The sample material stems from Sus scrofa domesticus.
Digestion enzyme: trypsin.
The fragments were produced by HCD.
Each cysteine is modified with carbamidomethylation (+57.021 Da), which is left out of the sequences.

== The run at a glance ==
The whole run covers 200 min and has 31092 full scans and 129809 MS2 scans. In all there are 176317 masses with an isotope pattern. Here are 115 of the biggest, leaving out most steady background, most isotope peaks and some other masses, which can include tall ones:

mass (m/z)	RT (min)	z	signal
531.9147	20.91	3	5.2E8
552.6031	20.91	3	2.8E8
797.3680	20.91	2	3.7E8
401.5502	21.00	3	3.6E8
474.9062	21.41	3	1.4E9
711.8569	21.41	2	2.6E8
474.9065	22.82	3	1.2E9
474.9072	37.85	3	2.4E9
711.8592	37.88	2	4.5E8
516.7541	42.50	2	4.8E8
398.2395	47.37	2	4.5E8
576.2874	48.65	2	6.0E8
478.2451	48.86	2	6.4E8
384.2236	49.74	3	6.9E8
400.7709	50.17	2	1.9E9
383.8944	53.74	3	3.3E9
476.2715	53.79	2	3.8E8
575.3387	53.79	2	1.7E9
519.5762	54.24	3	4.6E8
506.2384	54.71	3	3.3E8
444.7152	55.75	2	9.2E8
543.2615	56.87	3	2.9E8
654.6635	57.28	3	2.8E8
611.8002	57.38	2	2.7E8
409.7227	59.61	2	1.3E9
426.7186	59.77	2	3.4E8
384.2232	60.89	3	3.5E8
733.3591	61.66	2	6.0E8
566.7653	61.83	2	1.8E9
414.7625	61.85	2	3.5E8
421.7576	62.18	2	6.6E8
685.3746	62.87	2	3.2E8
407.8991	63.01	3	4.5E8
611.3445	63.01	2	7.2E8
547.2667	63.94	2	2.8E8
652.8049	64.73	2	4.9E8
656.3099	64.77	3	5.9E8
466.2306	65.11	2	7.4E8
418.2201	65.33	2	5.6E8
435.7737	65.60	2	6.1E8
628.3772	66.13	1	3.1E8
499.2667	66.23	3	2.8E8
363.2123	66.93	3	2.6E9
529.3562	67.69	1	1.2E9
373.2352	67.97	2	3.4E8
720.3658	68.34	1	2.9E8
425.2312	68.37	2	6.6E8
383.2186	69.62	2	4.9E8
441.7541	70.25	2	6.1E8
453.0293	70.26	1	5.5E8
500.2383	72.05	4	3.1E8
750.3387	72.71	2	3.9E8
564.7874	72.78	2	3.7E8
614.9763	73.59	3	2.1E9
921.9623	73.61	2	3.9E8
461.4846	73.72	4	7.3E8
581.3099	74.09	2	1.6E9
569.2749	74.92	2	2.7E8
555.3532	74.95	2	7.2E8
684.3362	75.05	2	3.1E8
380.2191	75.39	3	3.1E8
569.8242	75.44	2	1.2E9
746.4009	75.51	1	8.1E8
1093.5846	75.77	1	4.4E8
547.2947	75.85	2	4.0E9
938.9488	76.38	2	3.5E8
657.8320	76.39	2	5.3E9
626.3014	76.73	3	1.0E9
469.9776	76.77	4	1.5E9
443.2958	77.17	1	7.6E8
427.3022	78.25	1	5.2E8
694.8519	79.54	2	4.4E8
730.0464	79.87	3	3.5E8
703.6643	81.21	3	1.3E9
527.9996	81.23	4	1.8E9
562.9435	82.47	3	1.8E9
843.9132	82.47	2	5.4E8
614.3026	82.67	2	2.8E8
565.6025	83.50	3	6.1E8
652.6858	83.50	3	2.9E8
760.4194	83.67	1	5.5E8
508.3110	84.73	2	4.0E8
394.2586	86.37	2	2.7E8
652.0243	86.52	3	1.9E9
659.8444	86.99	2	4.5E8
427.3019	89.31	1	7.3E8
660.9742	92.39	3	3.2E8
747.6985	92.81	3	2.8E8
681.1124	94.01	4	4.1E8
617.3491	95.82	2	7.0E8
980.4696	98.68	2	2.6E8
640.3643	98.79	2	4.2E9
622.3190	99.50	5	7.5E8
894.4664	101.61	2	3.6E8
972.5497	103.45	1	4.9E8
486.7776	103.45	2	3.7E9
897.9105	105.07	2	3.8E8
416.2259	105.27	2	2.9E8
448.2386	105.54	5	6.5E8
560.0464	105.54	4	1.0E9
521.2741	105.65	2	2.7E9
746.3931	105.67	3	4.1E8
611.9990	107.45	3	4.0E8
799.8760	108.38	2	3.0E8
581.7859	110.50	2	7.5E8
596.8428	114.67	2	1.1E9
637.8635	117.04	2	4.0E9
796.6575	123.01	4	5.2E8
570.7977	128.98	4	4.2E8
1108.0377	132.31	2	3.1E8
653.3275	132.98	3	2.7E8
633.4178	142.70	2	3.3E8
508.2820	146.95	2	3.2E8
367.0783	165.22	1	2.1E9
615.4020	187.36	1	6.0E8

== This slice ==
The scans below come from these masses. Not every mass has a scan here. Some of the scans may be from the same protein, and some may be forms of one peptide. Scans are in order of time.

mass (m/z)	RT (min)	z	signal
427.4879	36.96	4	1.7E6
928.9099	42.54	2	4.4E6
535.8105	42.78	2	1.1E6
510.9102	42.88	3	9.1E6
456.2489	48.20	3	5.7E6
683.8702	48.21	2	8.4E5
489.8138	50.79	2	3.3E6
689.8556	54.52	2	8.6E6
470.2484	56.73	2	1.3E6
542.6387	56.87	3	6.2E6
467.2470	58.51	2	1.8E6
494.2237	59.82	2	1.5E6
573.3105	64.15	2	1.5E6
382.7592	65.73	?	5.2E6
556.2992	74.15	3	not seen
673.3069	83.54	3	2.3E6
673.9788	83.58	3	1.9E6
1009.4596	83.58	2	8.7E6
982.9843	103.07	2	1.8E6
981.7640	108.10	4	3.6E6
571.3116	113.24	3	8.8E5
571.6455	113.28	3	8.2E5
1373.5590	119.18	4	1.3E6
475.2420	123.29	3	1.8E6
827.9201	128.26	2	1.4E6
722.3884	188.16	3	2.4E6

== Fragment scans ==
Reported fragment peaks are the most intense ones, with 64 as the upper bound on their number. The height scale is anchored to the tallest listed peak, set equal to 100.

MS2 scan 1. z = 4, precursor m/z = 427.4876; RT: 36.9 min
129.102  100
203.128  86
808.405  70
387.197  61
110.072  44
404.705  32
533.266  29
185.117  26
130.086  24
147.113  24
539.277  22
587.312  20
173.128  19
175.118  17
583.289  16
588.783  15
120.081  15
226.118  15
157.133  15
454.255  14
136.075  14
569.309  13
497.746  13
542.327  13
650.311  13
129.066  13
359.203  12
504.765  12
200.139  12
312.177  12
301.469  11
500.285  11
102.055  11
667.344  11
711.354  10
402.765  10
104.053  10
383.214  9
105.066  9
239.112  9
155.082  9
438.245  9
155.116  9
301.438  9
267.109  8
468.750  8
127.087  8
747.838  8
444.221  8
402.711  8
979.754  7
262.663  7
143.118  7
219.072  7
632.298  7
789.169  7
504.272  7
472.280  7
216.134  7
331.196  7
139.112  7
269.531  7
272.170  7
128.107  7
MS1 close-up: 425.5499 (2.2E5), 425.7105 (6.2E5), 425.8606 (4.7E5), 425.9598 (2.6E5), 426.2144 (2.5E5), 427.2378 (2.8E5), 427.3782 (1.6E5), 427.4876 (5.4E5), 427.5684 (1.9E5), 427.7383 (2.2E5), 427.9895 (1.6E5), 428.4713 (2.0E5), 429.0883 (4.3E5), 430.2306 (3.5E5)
Assigned peaks: 175.118 y1 +R, 312.177 y2 +H, 383.214 y3 +A, 454.255 y4 +A, 583.289 y5 +E, 711.354 y6 +Q, 808.405 y7 +P, 404.705 y7++, 468.750 y8++ +K, 504.272 y9++ +A, 387.197 b3 +RTE, 500.285 b4 +I, 587.312 b5 +S, 569.309 b5-H2O, 359.203 a3, 102.055 Imm-E, 110.072 Imm-H
Best hit: RTEISIAKPQEAAHR
Confidence: very strong, 99%
Protein: Septin 9 (SEPTIN9, A0A8D1AIT9)

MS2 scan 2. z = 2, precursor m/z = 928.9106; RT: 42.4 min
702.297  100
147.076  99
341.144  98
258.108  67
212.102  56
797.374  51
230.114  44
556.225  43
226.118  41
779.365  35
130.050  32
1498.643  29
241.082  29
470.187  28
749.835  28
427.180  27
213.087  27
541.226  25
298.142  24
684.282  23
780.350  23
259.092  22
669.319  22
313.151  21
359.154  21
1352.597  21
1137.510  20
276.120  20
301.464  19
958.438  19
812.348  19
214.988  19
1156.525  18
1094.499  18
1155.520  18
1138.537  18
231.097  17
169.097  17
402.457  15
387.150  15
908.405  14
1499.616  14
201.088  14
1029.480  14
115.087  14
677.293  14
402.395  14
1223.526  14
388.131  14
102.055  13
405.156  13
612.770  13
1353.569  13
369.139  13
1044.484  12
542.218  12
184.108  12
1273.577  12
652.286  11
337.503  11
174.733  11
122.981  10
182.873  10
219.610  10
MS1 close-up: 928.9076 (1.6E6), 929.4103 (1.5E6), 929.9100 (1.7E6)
Assigned peaks: 147.076 y1 +Q, 276.120 y2 +E, 405.156 y3 +E, 702.297 y6 +PAE, 958.438 y8 +KQ, 1029.480 y9 +A, 1273.577 y11 +DE, 1498.643 y13 +PQ, 749.835 y13++, 230.114 b3 +AGT, 359.154 b4 +E, 1155.520 b11, 130.050 y1-NH3, 258.108 y2-H2O, 259.092 y2-NH3, 387.150 y3-H2O, 388.131 y3-NH3, 684.282 y6-H2O, 812.348 y7-H2O, 212.102 b3-H2O, 341.144 b4-H2O, 1137.510 b11-H2O, 169.097 internal PA, 201.088 internal EA, 213.087 internal TE-H2O, 226.118 internal PQ, 231.097 internal TE, 427.180 internal PAEE, 470.187 internal EPQD, 541.226 internal PQDEA, 556.225 internal PAEEE, 669.319 internal PQDEAK, 102.055 Imm-E, 1156.525 b11 iso1
Best hit: AGTEPQDEAKQPAEEEQ
Confidence: very strong, 99%
Protein: Ran-specific GTPase-activating protein (A0A8D1A261)

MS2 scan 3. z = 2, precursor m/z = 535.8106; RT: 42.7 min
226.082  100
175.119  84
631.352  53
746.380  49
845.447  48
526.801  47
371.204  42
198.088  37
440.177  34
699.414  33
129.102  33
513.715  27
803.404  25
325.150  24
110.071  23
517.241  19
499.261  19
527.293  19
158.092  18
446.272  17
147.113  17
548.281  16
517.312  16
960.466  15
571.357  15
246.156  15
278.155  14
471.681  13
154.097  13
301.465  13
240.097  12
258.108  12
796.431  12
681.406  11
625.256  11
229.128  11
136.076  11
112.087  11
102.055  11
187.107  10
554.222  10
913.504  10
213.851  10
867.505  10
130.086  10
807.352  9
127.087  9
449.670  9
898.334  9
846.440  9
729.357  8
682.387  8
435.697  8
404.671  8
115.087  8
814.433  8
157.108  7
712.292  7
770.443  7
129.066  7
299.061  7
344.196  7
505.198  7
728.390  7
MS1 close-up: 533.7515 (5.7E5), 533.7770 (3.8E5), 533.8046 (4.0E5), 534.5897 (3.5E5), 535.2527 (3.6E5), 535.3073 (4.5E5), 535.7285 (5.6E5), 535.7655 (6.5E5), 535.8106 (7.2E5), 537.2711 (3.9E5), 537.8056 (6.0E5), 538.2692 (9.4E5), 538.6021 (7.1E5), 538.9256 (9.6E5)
Assigned peaks: 175.119 y1 +R, 571.357 y5, 699.414 y6 +Q, 814.433 y7 +D, 913.504 y8 +V, 371.204 b3 +RVD, 499.261 b4 +Q, 796.431 b7 +PLS, 157.108 y1-H2O, 158.092 y1-NH3, 344.196 y3-NH3, 681.406 y6-H2O, 682.387 y6-NH3, 526.801 prec-NH3++, 112.087 Imm-R-NH3
Best hit: RVDQPLSVR as its M+1 isotope
Confidence: very strong, 99%
Protein: Platelet-derived growth factor receptor beta (PDGFRB, F1RL75)

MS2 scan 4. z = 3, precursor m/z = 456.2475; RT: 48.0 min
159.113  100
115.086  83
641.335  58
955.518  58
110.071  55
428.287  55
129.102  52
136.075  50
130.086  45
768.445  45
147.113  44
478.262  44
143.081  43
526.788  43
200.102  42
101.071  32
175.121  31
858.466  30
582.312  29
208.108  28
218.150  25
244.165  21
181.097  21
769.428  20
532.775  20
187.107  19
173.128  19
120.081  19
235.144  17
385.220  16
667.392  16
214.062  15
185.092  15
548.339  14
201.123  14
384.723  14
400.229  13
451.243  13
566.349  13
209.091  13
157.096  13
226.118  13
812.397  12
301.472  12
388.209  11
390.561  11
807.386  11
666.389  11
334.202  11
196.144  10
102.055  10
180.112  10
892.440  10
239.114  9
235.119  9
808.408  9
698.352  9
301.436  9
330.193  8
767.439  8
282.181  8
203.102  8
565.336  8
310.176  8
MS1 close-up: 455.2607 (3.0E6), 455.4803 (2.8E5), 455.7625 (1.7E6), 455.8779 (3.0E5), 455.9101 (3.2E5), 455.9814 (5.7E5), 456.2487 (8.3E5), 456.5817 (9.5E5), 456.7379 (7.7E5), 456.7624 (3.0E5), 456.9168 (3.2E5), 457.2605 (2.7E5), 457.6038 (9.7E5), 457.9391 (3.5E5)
Assigned peaks: 147.113 y1 +K, 244.165 y2 +P, 858.466 y7, 955.518 y8 +P, 478.262 y8++, 526.788 y9++ +P, 187.107 b2 +SV, 129.102 y1-H2O, 130.086 y1-NH3, 159.113 a2, 101.071 Imm-Q, 102.055 Imm-E
Best hit: SVQPPSEERIPK
Confidence: very strong, 99%
Protein: Septin 9 (SEPTIN9, A0A8D1AIT9)

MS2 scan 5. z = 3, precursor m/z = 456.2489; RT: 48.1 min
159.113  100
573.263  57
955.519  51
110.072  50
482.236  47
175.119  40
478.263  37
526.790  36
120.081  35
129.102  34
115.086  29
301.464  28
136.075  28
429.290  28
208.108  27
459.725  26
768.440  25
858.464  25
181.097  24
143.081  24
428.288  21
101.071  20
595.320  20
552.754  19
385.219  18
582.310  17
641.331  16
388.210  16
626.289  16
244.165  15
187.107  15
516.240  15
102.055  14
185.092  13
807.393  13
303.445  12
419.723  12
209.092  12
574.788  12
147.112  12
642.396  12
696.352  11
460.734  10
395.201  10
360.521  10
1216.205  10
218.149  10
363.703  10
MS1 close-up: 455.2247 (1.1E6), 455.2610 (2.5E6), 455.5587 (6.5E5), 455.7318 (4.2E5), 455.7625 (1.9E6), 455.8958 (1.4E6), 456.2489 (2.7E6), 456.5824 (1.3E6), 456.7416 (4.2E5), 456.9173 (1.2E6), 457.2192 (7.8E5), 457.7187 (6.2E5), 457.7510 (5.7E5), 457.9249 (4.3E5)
The same precursor as scan 4 and at about the same time. Recurring here: that scan's b2, y1, y2, y7, y8, y8++ and y9++.
Assigned peaks: 147.112 y1 +K, 244.165 y2 +P, 642.396 y5 +ERI, 858.464 y7 +SE, 955.519 y8 +P, 478.263 y8++, 526.790 y9++ +P, 187.107 b2 +SV, 129.102 y1-H2O, 582.310 y10-NH3++, 159.113 a2, 101.071 Imm-Q, 102.055 Imm-E
Best hit: SVQPPSEERIPK
Confidence: very strong, 99%
Protein: Septin 9 (SEPTIN9, A0A8D1AIT9)

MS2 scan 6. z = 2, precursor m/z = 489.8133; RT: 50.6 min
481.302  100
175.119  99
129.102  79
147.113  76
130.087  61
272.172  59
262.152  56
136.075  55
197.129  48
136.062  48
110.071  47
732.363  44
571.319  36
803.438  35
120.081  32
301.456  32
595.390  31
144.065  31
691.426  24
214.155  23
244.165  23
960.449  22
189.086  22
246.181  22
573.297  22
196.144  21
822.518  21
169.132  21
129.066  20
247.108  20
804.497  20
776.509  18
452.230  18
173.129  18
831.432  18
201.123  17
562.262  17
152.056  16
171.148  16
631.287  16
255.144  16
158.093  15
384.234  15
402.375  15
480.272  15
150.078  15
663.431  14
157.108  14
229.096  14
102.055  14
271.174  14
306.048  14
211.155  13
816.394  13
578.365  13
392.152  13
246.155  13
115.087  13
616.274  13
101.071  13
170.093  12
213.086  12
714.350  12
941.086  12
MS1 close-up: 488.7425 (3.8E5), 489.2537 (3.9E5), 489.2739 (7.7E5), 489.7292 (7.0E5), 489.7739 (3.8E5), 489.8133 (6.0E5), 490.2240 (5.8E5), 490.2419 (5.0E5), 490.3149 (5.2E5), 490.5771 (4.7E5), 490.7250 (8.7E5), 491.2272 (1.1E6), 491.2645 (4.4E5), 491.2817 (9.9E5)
Assigned peaks: 175.119 y1 +R, 595.390 y5, 822.518 y7 +VQ, 384.234 b3 +RVQ, 691.426 b6 +PPL, 804.497 b7 +L, 157.108 y1-H2O, 158.093 y1-NH3, 271.174 y2-NH3, 578.365 y5-NH3, 663.431 a6, 776.509 a7, 481.302 prec-NH3++, 101.071 Imm-Q
Best hit: RVQPPLLR
Confidence: strong, 95%
Protein: Septin 9 (SEPTIN9, A0A8D1AIT9)

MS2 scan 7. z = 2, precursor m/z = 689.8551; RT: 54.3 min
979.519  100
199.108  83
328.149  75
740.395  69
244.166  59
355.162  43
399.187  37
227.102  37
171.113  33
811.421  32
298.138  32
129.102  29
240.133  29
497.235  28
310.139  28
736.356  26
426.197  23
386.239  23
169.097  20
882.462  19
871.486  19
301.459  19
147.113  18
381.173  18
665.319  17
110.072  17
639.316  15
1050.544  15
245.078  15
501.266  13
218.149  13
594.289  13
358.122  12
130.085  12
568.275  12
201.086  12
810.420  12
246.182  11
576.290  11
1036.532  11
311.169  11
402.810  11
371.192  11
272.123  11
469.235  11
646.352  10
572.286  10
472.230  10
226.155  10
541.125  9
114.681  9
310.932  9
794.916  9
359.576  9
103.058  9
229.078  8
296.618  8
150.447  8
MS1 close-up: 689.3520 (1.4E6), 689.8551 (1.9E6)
Assigned peaks: 147.113 y1 +K, 244.166 y2 +P, 386.239 y4 +AA, 501.266 y5 +D, 740.395 y8 +PAA, 882.462 y10 +AA, 979.519 y11 +P, 199.108 b2 +TP, 328.149 b3 +E, 399.187 b4 +A, 129.102 y1-H2O, 130.085 y1-NH3, 226.155 y2-H2O, 310.139 b3-H2O, 381.173 b4-H2O, 171.113 a2, 371.192 a4, 169.097 internal AP, 201.086 internal EA, 227.102 internal PE, 240.133 internal APA, 298.138 internal PEA, 311.169 internal APAA, 355.162 internal PAAD, 426.197 internal PAADA, 497.235 internal PAADAA
Best hit: TPEAPAAPAADAAPK as its M+1 isotope
Confidence: very strong, 99%
Protein: Septin 9 (SEPTIN9, A0A8D1AIT9)

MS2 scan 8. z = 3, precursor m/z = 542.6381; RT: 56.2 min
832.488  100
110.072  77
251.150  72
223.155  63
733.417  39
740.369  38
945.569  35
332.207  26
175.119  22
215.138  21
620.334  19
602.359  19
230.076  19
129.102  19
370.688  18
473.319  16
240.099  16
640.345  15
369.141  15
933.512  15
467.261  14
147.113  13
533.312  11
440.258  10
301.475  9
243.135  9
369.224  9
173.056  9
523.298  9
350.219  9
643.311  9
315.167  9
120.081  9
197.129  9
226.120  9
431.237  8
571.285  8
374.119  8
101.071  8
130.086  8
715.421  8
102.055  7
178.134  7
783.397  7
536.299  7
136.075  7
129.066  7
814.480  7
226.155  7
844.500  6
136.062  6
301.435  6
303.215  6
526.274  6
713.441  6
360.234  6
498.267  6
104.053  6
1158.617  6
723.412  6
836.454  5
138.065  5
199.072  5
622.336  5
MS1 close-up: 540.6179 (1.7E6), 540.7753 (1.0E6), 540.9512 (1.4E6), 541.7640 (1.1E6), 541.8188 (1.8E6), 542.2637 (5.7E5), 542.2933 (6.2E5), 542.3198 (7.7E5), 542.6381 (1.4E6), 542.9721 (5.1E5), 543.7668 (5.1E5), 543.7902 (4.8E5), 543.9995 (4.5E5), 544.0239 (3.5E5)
Assigned peaks: 175.119 y1 +R, 369.224 y3 +PP, 440.258 y4 +A, 640.345 y6 +AE, 836.454 y8 +PV, 933.512 y9 +P, 467.261 y9++, 1158.617 y11 +PQ, 243.135 b2 +LE, 622.336 y6-H2O, 620.334 b12-H2O++, 215.138 a2, 101.071 Imm-Q, 102.055 Imm-E
Best hit: LEPKPQPPVAEAPPR
Confidence: strong, 90%
Protein: Septin 9 (SEPTIN9, A0A8D1AIT9)

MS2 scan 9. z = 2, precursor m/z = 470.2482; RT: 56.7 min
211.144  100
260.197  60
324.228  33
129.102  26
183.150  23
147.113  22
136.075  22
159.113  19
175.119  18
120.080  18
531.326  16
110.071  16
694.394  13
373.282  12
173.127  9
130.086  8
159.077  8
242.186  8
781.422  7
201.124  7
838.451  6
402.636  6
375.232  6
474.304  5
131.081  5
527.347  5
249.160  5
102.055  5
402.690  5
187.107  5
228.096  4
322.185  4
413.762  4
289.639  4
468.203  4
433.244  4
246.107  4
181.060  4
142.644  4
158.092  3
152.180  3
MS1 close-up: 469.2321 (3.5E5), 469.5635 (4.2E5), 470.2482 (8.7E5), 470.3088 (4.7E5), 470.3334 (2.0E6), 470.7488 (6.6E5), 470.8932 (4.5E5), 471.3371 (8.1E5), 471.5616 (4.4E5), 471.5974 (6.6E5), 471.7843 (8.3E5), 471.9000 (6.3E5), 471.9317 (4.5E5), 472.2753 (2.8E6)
Assigned peaks: 175.119 y1 +R, 375.232 y3 +SI, 474.304 y4 +V, 531.326 y5 +G, 694.394 y6 +Y, 781.422 y7 +S, 838.451 y8 +G, 159.077 b2 +TG, 246.107 b3 +S, 158.092 y1-NH3, 228.096 b3-H2O, 131.081 a2, 136.075 Imm-Y
Best hit: TGSYGVSIR
Confidence: very strong, 99%
Protein: Cingulin like 1 (CGNL1, A0A286ZRZ8)

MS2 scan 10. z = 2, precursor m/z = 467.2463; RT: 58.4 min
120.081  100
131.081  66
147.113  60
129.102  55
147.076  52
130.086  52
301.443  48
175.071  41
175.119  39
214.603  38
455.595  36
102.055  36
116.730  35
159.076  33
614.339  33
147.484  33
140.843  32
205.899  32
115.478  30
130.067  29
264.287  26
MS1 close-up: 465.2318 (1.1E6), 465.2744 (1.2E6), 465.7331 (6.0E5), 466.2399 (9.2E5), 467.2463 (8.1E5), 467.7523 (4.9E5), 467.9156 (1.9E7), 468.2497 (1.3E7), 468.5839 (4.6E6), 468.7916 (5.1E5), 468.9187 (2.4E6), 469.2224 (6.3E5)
Assigned peaks: -
Best hit: none found

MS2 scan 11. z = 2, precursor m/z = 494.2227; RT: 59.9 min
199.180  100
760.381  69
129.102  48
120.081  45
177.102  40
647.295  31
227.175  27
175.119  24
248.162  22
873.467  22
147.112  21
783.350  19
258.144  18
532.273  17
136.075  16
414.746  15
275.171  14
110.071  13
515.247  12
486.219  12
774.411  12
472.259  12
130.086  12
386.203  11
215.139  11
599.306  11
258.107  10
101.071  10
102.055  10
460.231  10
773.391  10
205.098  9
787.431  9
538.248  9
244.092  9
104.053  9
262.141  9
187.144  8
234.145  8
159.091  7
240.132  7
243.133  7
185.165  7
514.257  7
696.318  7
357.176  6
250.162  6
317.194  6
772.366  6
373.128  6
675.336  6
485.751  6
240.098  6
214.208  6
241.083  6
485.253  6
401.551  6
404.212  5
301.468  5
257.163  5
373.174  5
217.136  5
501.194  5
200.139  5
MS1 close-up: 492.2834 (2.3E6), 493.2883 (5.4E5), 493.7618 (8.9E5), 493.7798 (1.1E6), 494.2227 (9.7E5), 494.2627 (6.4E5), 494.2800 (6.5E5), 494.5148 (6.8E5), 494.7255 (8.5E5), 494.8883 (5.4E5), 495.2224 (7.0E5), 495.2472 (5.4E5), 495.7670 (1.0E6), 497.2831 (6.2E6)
Assigned peaks: 147.112 y1 +K, 262.141 y2 +D, 538.248 y4 +FE, 696.318 y6 +GT, 783.350 y7 +S, 205.098 b2 +GF, 129.102 y1-H2O, 130.086 y1-NH3, 373.174 y3-H2O, 177.102 a2, 102.055 Imm-E, 120.081 Imm-F
Best hit: GFSGTFEDK
Confidence: very strong, 99%
Protein: Platelet-derived growth factor receptor beta (PDGFRB, F1RL75)

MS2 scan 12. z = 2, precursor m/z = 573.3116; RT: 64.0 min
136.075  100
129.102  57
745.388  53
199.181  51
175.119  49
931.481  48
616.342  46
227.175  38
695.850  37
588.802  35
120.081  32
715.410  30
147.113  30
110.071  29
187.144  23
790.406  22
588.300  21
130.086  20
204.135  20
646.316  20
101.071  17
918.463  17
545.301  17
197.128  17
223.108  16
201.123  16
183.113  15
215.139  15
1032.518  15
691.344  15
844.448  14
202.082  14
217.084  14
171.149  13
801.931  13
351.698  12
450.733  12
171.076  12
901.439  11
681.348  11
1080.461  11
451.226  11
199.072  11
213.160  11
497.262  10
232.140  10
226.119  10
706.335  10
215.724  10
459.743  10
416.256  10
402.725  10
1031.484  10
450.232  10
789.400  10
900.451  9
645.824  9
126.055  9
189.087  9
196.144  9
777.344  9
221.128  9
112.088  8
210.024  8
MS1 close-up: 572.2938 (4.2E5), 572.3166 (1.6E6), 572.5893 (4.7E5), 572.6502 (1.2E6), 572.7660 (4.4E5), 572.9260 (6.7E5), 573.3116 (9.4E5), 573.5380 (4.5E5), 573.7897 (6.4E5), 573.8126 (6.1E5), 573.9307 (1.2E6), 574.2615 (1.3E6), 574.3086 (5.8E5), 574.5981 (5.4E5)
Assigned peaks: 175.119 y1 +R, 416.256 y3 +LQ, 545.301 y4 +E, 616.342 y5 +A, 715.410 y6 +V, 844.448 y7 +E, 931.481 y8 +S, 1032.518 y9 +T, 215.139 b2 +LT, 197.128 b2-H2O, 187.144 a2, 101.071 Imm-Q, 112.088 Imm-R-NH3
Best hit: LTSEVAELQR
Confidence: very strong, 99%
Protein: Cingulin like 1 (CGNL1, A0A286ZRZ8)

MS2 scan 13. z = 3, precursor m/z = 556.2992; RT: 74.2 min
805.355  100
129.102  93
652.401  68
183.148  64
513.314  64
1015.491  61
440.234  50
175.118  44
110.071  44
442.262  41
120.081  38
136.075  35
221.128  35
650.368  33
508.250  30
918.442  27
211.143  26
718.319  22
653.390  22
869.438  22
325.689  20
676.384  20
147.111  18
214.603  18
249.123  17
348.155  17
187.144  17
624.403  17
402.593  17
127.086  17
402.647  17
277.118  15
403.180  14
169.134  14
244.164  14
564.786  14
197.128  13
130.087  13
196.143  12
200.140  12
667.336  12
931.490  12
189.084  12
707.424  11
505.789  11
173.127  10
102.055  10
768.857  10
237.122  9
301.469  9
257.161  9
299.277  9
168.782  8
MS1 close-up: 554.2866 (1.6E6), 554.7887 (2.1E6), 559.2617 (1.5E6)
Assigned peaks: 175.118 y1 +R, 440.234 y3 +HQ, 718.319 y5 +YD, 805.355 y6 +S, 403.180 y6++, 918.442 y7 +I, 1015.491 y8 +P, 508.250 y8++, 564.786 y9++ +L, 442.262 b4, 652.401 b6 +PL, 211.143 b2-NH3, 624.403 a6, 169.134 internal VP-CO, 197.128 internal VP, 110.071 Imm-H, 136.075 Imm-Y
Best hit: KVDVPLPISYDHQR
Confidence: very strong, 99%
Protein: Platelet-derived growth factor receptor beta (PDGFRB, F1RL75)

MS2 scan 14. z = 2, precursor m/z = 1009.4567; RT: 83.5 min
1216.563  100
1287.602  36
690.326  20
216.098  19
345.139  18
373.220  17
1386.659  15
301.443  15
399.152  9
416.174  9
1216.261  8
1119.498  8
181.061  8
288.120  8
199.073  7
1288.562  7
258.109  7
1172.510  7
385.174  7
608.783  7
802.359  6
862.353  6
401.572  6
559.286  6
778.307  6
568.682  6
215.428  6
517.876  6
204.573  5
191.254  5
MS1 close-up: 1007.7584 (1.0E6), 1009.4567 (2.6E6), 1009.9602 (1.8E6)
Assigned peaks: 373.220 y3 +TPR, 559.286 y5 +AD, 690.326 y6 +M, 1119.498 y11, 1216.563 y12 +P, 608.783 y12++, 1287.602 y13 +A, 1386.659 y14 +V, 216.098 b2 +SQ, 345.139 b3 +E, 416.174 b4 +A, 802.359 b8, 199.073 b2-NH3, 399.152 b4-NH3, 258.109 internal QE, 288.120 internal EAS, 385.174 internal ADTP
Best hit: SQEASEVAPGSIGDMADTPR
Confidence: very strong, 99%
Protein: Septin 9 (SEPTIN9, A0A8D1AIT9)

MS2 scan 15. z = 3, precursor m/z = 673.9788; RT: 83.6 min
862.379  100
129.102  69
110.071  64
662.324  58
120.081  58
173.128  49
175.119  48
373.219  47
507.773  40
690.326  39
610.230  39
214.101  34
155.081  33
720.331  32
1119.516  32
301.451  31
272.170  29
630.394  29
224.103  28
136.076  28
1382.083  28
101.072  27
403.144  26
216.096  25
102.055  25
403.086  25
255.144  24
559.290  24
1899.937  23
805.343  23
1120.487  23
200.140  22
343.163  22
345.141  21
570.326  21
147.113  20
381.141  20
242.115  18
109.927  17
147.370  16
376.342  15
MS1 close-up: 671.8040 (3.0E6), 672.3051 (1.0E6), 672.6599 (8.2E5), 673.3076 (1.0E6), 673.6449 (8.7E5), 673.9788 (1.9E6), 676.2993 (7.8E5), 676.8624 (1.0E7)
Assigned peaks: 175.119 y1 +R, 272.170 y2 +P, 373.219 y3 +T, 559.290 y5 +AD, 690.326 y6 +M, 805.343 y7 +D, 862.379 y8 +G, 1119.516 y11 +GSI, 216.096 b2 +SQ, 345.141 b3 +E, 255.144 y2-NH3, 224.103 internal PGS-H2O, 242.115 internal PGS, 101.072 Imm-Q, 102.055 Imm-E
Best hit: SQEASEVAPGSIGDMADTPR as its M+2 isotope
Confidence: very strong, 99%
Protein: Septin 9 (SEPTIN9, A0A8D1AIT9)

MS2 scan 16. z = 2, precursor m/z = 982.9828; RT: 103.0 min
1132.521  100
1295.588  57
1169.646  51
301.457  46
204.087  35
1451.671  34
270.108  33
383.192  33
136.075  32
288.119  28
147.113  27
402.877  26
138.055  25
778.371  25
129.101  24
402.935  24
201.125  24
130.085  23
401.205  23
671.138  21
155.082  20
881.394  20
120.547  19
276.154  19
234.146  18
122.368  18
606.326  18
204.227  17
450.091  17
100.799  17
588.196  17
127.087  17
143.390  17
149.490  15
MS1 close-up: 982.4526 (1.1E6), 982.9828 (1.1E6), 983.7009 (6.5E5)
Assigned peaks: 147.113 y1 +K, 234.146 y2 +S, 606.326 y5 +CVI, 778.371 y7 +GD, 1132.521 y10 +PEQ, 1295.588 y11 +Y, 1451.671 y13 +GV, 288.119 b3 +AES, 401.205 b4 +L, 129.101 y1-H2O, 130.085 y1-NH3, 270.108 b3-H2O, 383.192 b4-H2O, 136.075 Imm-Y
Best hit: AESLIGVYPEQGDCVISK
Confidence: very strong, 99%
Protein: Structural maintenance of chromosomes protein (HSD17B10, A0A8D0QVC1)

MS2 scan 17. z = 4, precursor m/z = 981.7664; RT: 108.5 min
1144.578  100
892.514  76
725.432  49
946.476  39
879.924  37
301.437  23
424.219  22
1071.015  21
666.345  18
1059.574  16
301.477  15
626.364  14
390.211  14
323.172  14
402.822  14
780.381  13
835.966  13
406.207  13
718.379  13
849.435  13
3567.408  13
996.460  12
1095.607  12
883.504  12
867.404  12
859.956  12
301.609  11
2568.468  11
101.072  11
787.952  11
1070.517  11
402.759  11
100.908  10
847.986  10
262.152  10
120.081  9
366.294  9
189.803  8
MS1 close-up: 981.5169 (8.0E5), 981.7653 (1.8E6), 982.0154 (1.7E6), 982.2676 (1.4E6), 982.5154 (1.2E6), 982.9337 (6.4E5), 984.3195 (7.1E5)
Assigned peaks: 262.152 y2 +SR, 390.211 y3 +Q, 718.379 y6 +SQL, 849.435 y7 +M, 946.476 y8 +P, 1144.578 y10 +PT, 1070.517 y19++, 626.364 b5, 725.432 b6 +V, 835.966 b16++, 892.514 b17++ +I, 120.081 b2-NH3++, 883.504 b17-H2O++, 1095.607 b21-NH3++, 323.172 internal PPQ, 424.219 internal PPQT, 666.345 internal PPQTLE, 101.072 Imm-Q, 1071.015 y19++ iso1
Best hit: RVEIQVPKPAEAPASPIPPQTLENSEPTPMSQLQSR as its M+1 isotope
Confidence: moderate, 75%
Runners-up: RVEIQVPKPAEAPASPIPPQTLEN[Deamidated]SEPTPMSQLQSR, very weak, 10%
Protein: Septin 9 (SEPTIN9, A0A8D1AIT9)

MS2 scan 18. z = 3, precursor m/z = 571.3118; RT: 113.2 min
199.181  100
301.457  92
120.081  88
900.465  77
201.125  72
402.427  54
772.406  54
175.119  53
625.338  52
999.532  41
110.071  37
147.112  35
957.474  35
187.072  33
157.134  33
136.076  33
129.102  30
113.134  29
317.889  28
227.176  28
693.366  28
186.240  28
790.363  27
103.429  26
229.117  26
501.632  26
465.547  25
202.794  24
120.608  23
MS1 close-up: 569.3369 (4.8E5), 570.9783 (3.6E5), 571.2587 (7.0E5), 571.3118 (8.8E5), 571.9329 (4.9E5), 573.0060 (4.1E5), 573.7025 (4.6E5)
Assigned peaks: 175.119 y1 +R, 625.338 y5, 772.406 y6 +F, 900.465 y7 +Q, 999.532 y8 +V, 227.176 b2 +LI, 199.181 a2, 187.072 internal GE, 229.117 internal LD, 110.071 Imm-H, 120.081 Imm-F
Best hit: LIGELDAVQFAELHR as its M+1 isotope
Confidence: strong, 90%
Protein: Platelet-derived growth factor receptor beta (PDGFRB, F1RL75)

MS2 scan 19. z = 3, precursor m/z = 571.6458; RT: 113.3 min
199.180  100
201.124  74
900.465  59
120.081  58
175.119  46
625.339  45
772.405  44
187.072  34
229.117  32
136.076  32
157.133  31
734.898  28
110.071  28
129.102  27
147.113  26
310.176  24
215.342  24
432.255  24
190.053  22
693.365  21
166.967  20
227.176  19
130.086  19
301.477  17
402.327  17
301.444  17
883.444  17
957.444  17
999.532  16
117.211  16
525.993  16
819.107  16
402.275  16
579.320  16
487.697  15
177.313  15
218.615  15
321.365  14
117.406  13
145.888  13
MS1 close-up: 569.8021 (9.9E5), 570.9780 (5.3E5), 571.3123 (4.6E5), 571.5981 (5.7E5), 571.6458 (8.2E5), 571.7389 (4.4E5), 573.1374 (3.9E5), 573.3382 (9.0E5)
Assigned peaks: 175.119 y1 +R, 625.339 y5, 772.405 y6 +F, 900.465 y7 +Q, 999.532 y8 +V, 227.176 b2 +LI, 883.444 y7-NH3, 199.180 a2, 110.071 Imm-H, 120.081 Imm-F
Best hit: LIGELDAVQFAELHR as its M+2 isotope
Confidence: strong, 90%
Protein: Platelet-derived growth factor receptor beta (PDGFRB, F1RL75)

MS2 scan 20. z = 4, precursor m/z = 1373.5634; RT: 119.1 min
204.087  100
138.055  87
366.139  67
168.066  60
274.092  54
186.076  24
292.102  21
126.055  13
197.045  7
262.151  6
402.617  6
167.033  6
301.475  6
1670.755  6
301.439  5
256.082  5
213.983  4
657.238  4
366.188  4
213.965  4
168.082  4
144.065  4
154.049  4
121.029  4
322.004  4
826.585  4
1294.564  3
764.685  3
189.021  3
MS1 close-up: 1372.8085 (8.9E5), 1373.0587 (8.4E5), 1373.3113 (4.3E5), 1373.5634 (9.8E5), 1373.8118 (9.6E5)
Assigned peaks: -
Best hit: unknown

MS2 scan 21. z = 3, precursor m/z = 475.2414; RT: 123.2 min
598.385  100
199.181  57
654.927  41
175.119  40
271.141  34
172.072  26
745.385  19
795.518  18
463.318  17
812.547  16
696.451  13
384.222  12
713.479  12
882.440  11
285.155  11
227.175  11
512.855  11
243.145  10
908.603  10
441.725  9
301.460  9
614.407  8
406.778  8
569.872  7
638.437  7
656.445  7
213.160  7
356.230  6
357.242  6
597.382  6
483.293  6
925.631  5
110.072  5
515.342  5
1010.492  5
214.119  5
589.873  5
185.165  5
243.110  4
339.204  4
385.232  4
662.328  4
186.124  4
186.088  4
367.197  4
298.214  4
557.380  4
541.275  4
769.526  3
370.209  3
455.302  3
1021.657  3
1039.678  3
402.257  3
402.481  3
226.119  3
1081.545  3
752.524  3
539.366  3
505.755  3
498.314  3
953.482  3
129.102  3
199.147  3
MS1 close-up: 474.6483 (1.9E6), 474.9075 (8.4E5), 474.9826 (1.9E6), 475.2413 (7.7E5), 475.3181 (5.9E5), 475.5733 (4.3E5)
Assigned peaks: 175.119 y1 +R, 745.385 y7, 882.440 y8 +H, 441.725 y8++, 953.482 y9 +A, 1010.492 y10 +G, 505.755 y10++, 1081.545 y11 +A, 662.328 y14++ +GGQ, 214.119 b3 +VGG, 541.275 b7, 129.102 a2, 186.124 a3, 110.072 Imm-H
Best hit: VGGQAGAHGAEALER as its M+1 isotope
Confidence: strong, 90%
Protein: Hemoglobin subunit alpha (HBA, P01965) (or a close relative)
Probable second peptide in the scan: LLGNVIVVVLARR, 3+, precursor 474.65. Ions: 227.175 b2, 402.257 y3, 515.342 y4, 614.407 y5, 713.479 y6, 812.547 y7, 925.631 y8

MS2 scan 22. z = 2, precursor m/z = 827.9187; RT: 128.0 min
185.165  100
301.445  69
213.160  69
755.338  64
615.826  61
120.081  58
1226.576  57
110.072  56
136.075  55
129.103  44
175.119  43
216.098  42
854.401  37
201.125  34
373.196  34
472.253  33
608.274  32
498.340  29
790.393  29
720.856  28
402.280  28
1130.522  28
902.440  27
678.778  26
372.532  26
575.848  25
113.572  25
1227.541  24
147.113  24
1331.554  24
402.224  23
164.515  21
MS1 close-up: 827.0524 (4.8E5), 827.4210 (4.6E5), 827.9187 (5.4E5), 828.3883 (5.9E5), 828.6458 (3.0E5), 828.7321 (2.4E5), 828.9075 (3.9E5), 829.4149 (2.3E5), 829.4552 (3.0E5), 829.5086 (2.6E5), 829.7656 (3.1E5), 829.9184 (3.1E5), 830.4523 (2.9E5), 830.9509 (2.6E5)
Assigned peaks: 147.113 y1 +K, 608.274 y5, 755.338 y6 +F, 854.401 y7 +V, 1226.576 y10 +PFQ, 213.160 b2 +IV, 129.103 y1-H2O, 185.165 a2, 472.253 internal PFQV, 120.081 Imm-F
Best hit: IVNTPFQVFMNSEK as its M+1 isotope
Confidence: strong, 90%
Protein: Transmembrane 9 superfamily member (TM9SF4, A0A8D0PQB4)

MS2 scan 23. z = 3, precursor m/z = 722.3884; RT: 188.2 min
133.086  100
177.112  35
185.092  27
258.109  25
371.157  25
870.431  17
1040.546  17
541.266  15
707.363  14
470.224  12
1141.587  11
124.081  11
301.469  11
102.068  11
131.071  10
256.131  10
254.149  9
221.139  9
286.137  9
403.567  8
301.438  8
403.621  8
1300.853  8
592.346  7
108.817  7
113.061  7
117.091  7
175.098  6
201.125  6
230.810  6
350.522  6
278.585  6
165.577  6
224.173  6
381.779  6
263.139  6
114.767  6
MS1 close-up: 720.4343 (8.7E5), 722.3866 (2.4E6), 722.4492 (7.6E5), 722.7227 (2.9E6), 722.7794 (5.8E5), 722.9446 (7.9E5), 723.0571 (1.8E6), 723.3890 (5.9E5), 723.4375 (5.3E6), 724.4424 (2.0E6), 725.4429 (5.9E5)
Assigned peaks: 592.346 y5, 707.363 y6 +D, 870.431 y7 +Y, 1040.546 y9 +GL, 1141.587 y10 +T, 185.092 b2 +[Acetyl]-AA, 256.131 b3 +A, 371.157 b4 +D, 470.224 b5 +V, 541.266 b6 +A, 258.109 internal AAD, 286.137 internal ADV
Best hit: [Acetyl]-AAADVALASLVTGLYDVQAFK
Confidence: very strong, 99%
Protein: Uridine 5'-monophosphate synthase (UMPS, F1SQ55)

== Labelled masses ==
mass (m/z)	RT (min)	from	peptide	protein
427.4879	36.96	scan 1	RTEISIAKPQEAAHR	SEPTIN9
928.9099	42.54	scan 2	AGTEPQDEAKQPAEEEQ	Ran-specific GTPase-activating protein (A0A8D1A261)
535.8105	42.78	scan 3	RVDQPLSVR as its M+1 isotope	PDGFRB
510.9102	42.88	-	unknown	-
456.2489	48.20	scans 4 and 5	SVQPPSEERIPK	SEPTIN9
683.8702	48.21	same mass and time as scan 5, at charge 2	SVQPPSEERIPK	SEPTIN9
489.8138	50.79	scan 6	RVQPPLLR	SEPTIN9
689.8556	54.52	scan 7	TPEAPAAPAADAAPK as its M+1 isotope	SEPTIN9
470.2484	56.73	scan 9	TGSYGVSIR	CGNL1
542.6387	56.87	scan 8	LEPKPQPPVAEAPPR	SEPTIN9
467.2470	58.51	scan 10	unknown	-
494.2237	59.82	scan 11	GFSGTFEDK	PDGFRB
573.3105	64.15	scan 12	LTSEVAELQR	CGNL1
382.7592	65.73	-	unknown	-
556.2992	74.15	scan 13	KVDVPLPISYDHQR	PDGFRB
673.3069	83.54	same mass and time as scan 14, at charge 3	SQEASEVAPGSIGDMADTPR	SEPTIN9
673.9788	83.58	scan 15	SQEASEVAPGSIGDMADTPR as its M+2 isotope	SEPTIN9
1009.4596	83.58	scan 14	SQEASEVAPGSIGDMADTPR	SEPTIN9
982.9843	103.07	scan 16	AESLIGVYPEQGDCVISK	HSD17B10
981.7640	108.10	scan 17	RVEIQVPKPAEAPASPIPPQTLENSEPTPMSQLQSR as its M+1 isotope (uncertain)	SEPTIN9
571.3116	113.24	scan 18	LIGELDAVQFAELHR as its M+1 isotope	PDGFRB
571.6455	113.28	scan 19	LIGELDAVQFAELHR as its M+2 isotope	PDGFRB
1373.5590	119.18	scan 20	unknown	-
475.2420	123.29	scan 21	VGGQAGAHGAEALER as its M+1 isotope	HBA (or a close relative)
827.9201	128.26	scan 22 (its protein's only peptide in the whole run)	IVNTPFQVFMNSEK as its M+1 isotope	TM9SF4 (rests on one peptide)
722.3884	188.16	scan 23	[Acetyl]-AAADVALASLVTGLYDVQAFK	UMPS

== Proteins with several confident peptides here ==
- Scans 1, 4, 5, 6, 7, 8, 14, 15 and 17: 7 peptides of Septin 9 (SEPTIN9, A0A8D1AIT9). These scans cover residues 39-46, 141-155, 164-249 and 319-330 of its 578 residues.
- Scans 3, 11, 13, 18 and 19: 4 peptides of Platelet-derived growth factor receptor beta (PDGFRB, F1RL75). These scans cover residues 240-262, 393-407 and 574-582 of its 1181 residues.
- Scans 9 and 12: 2 peptides of Cingulin like 1 (CGNL1, A0A286ZRZ8). These scans cover residues 37-45 and 611-620 of its 1294 residues.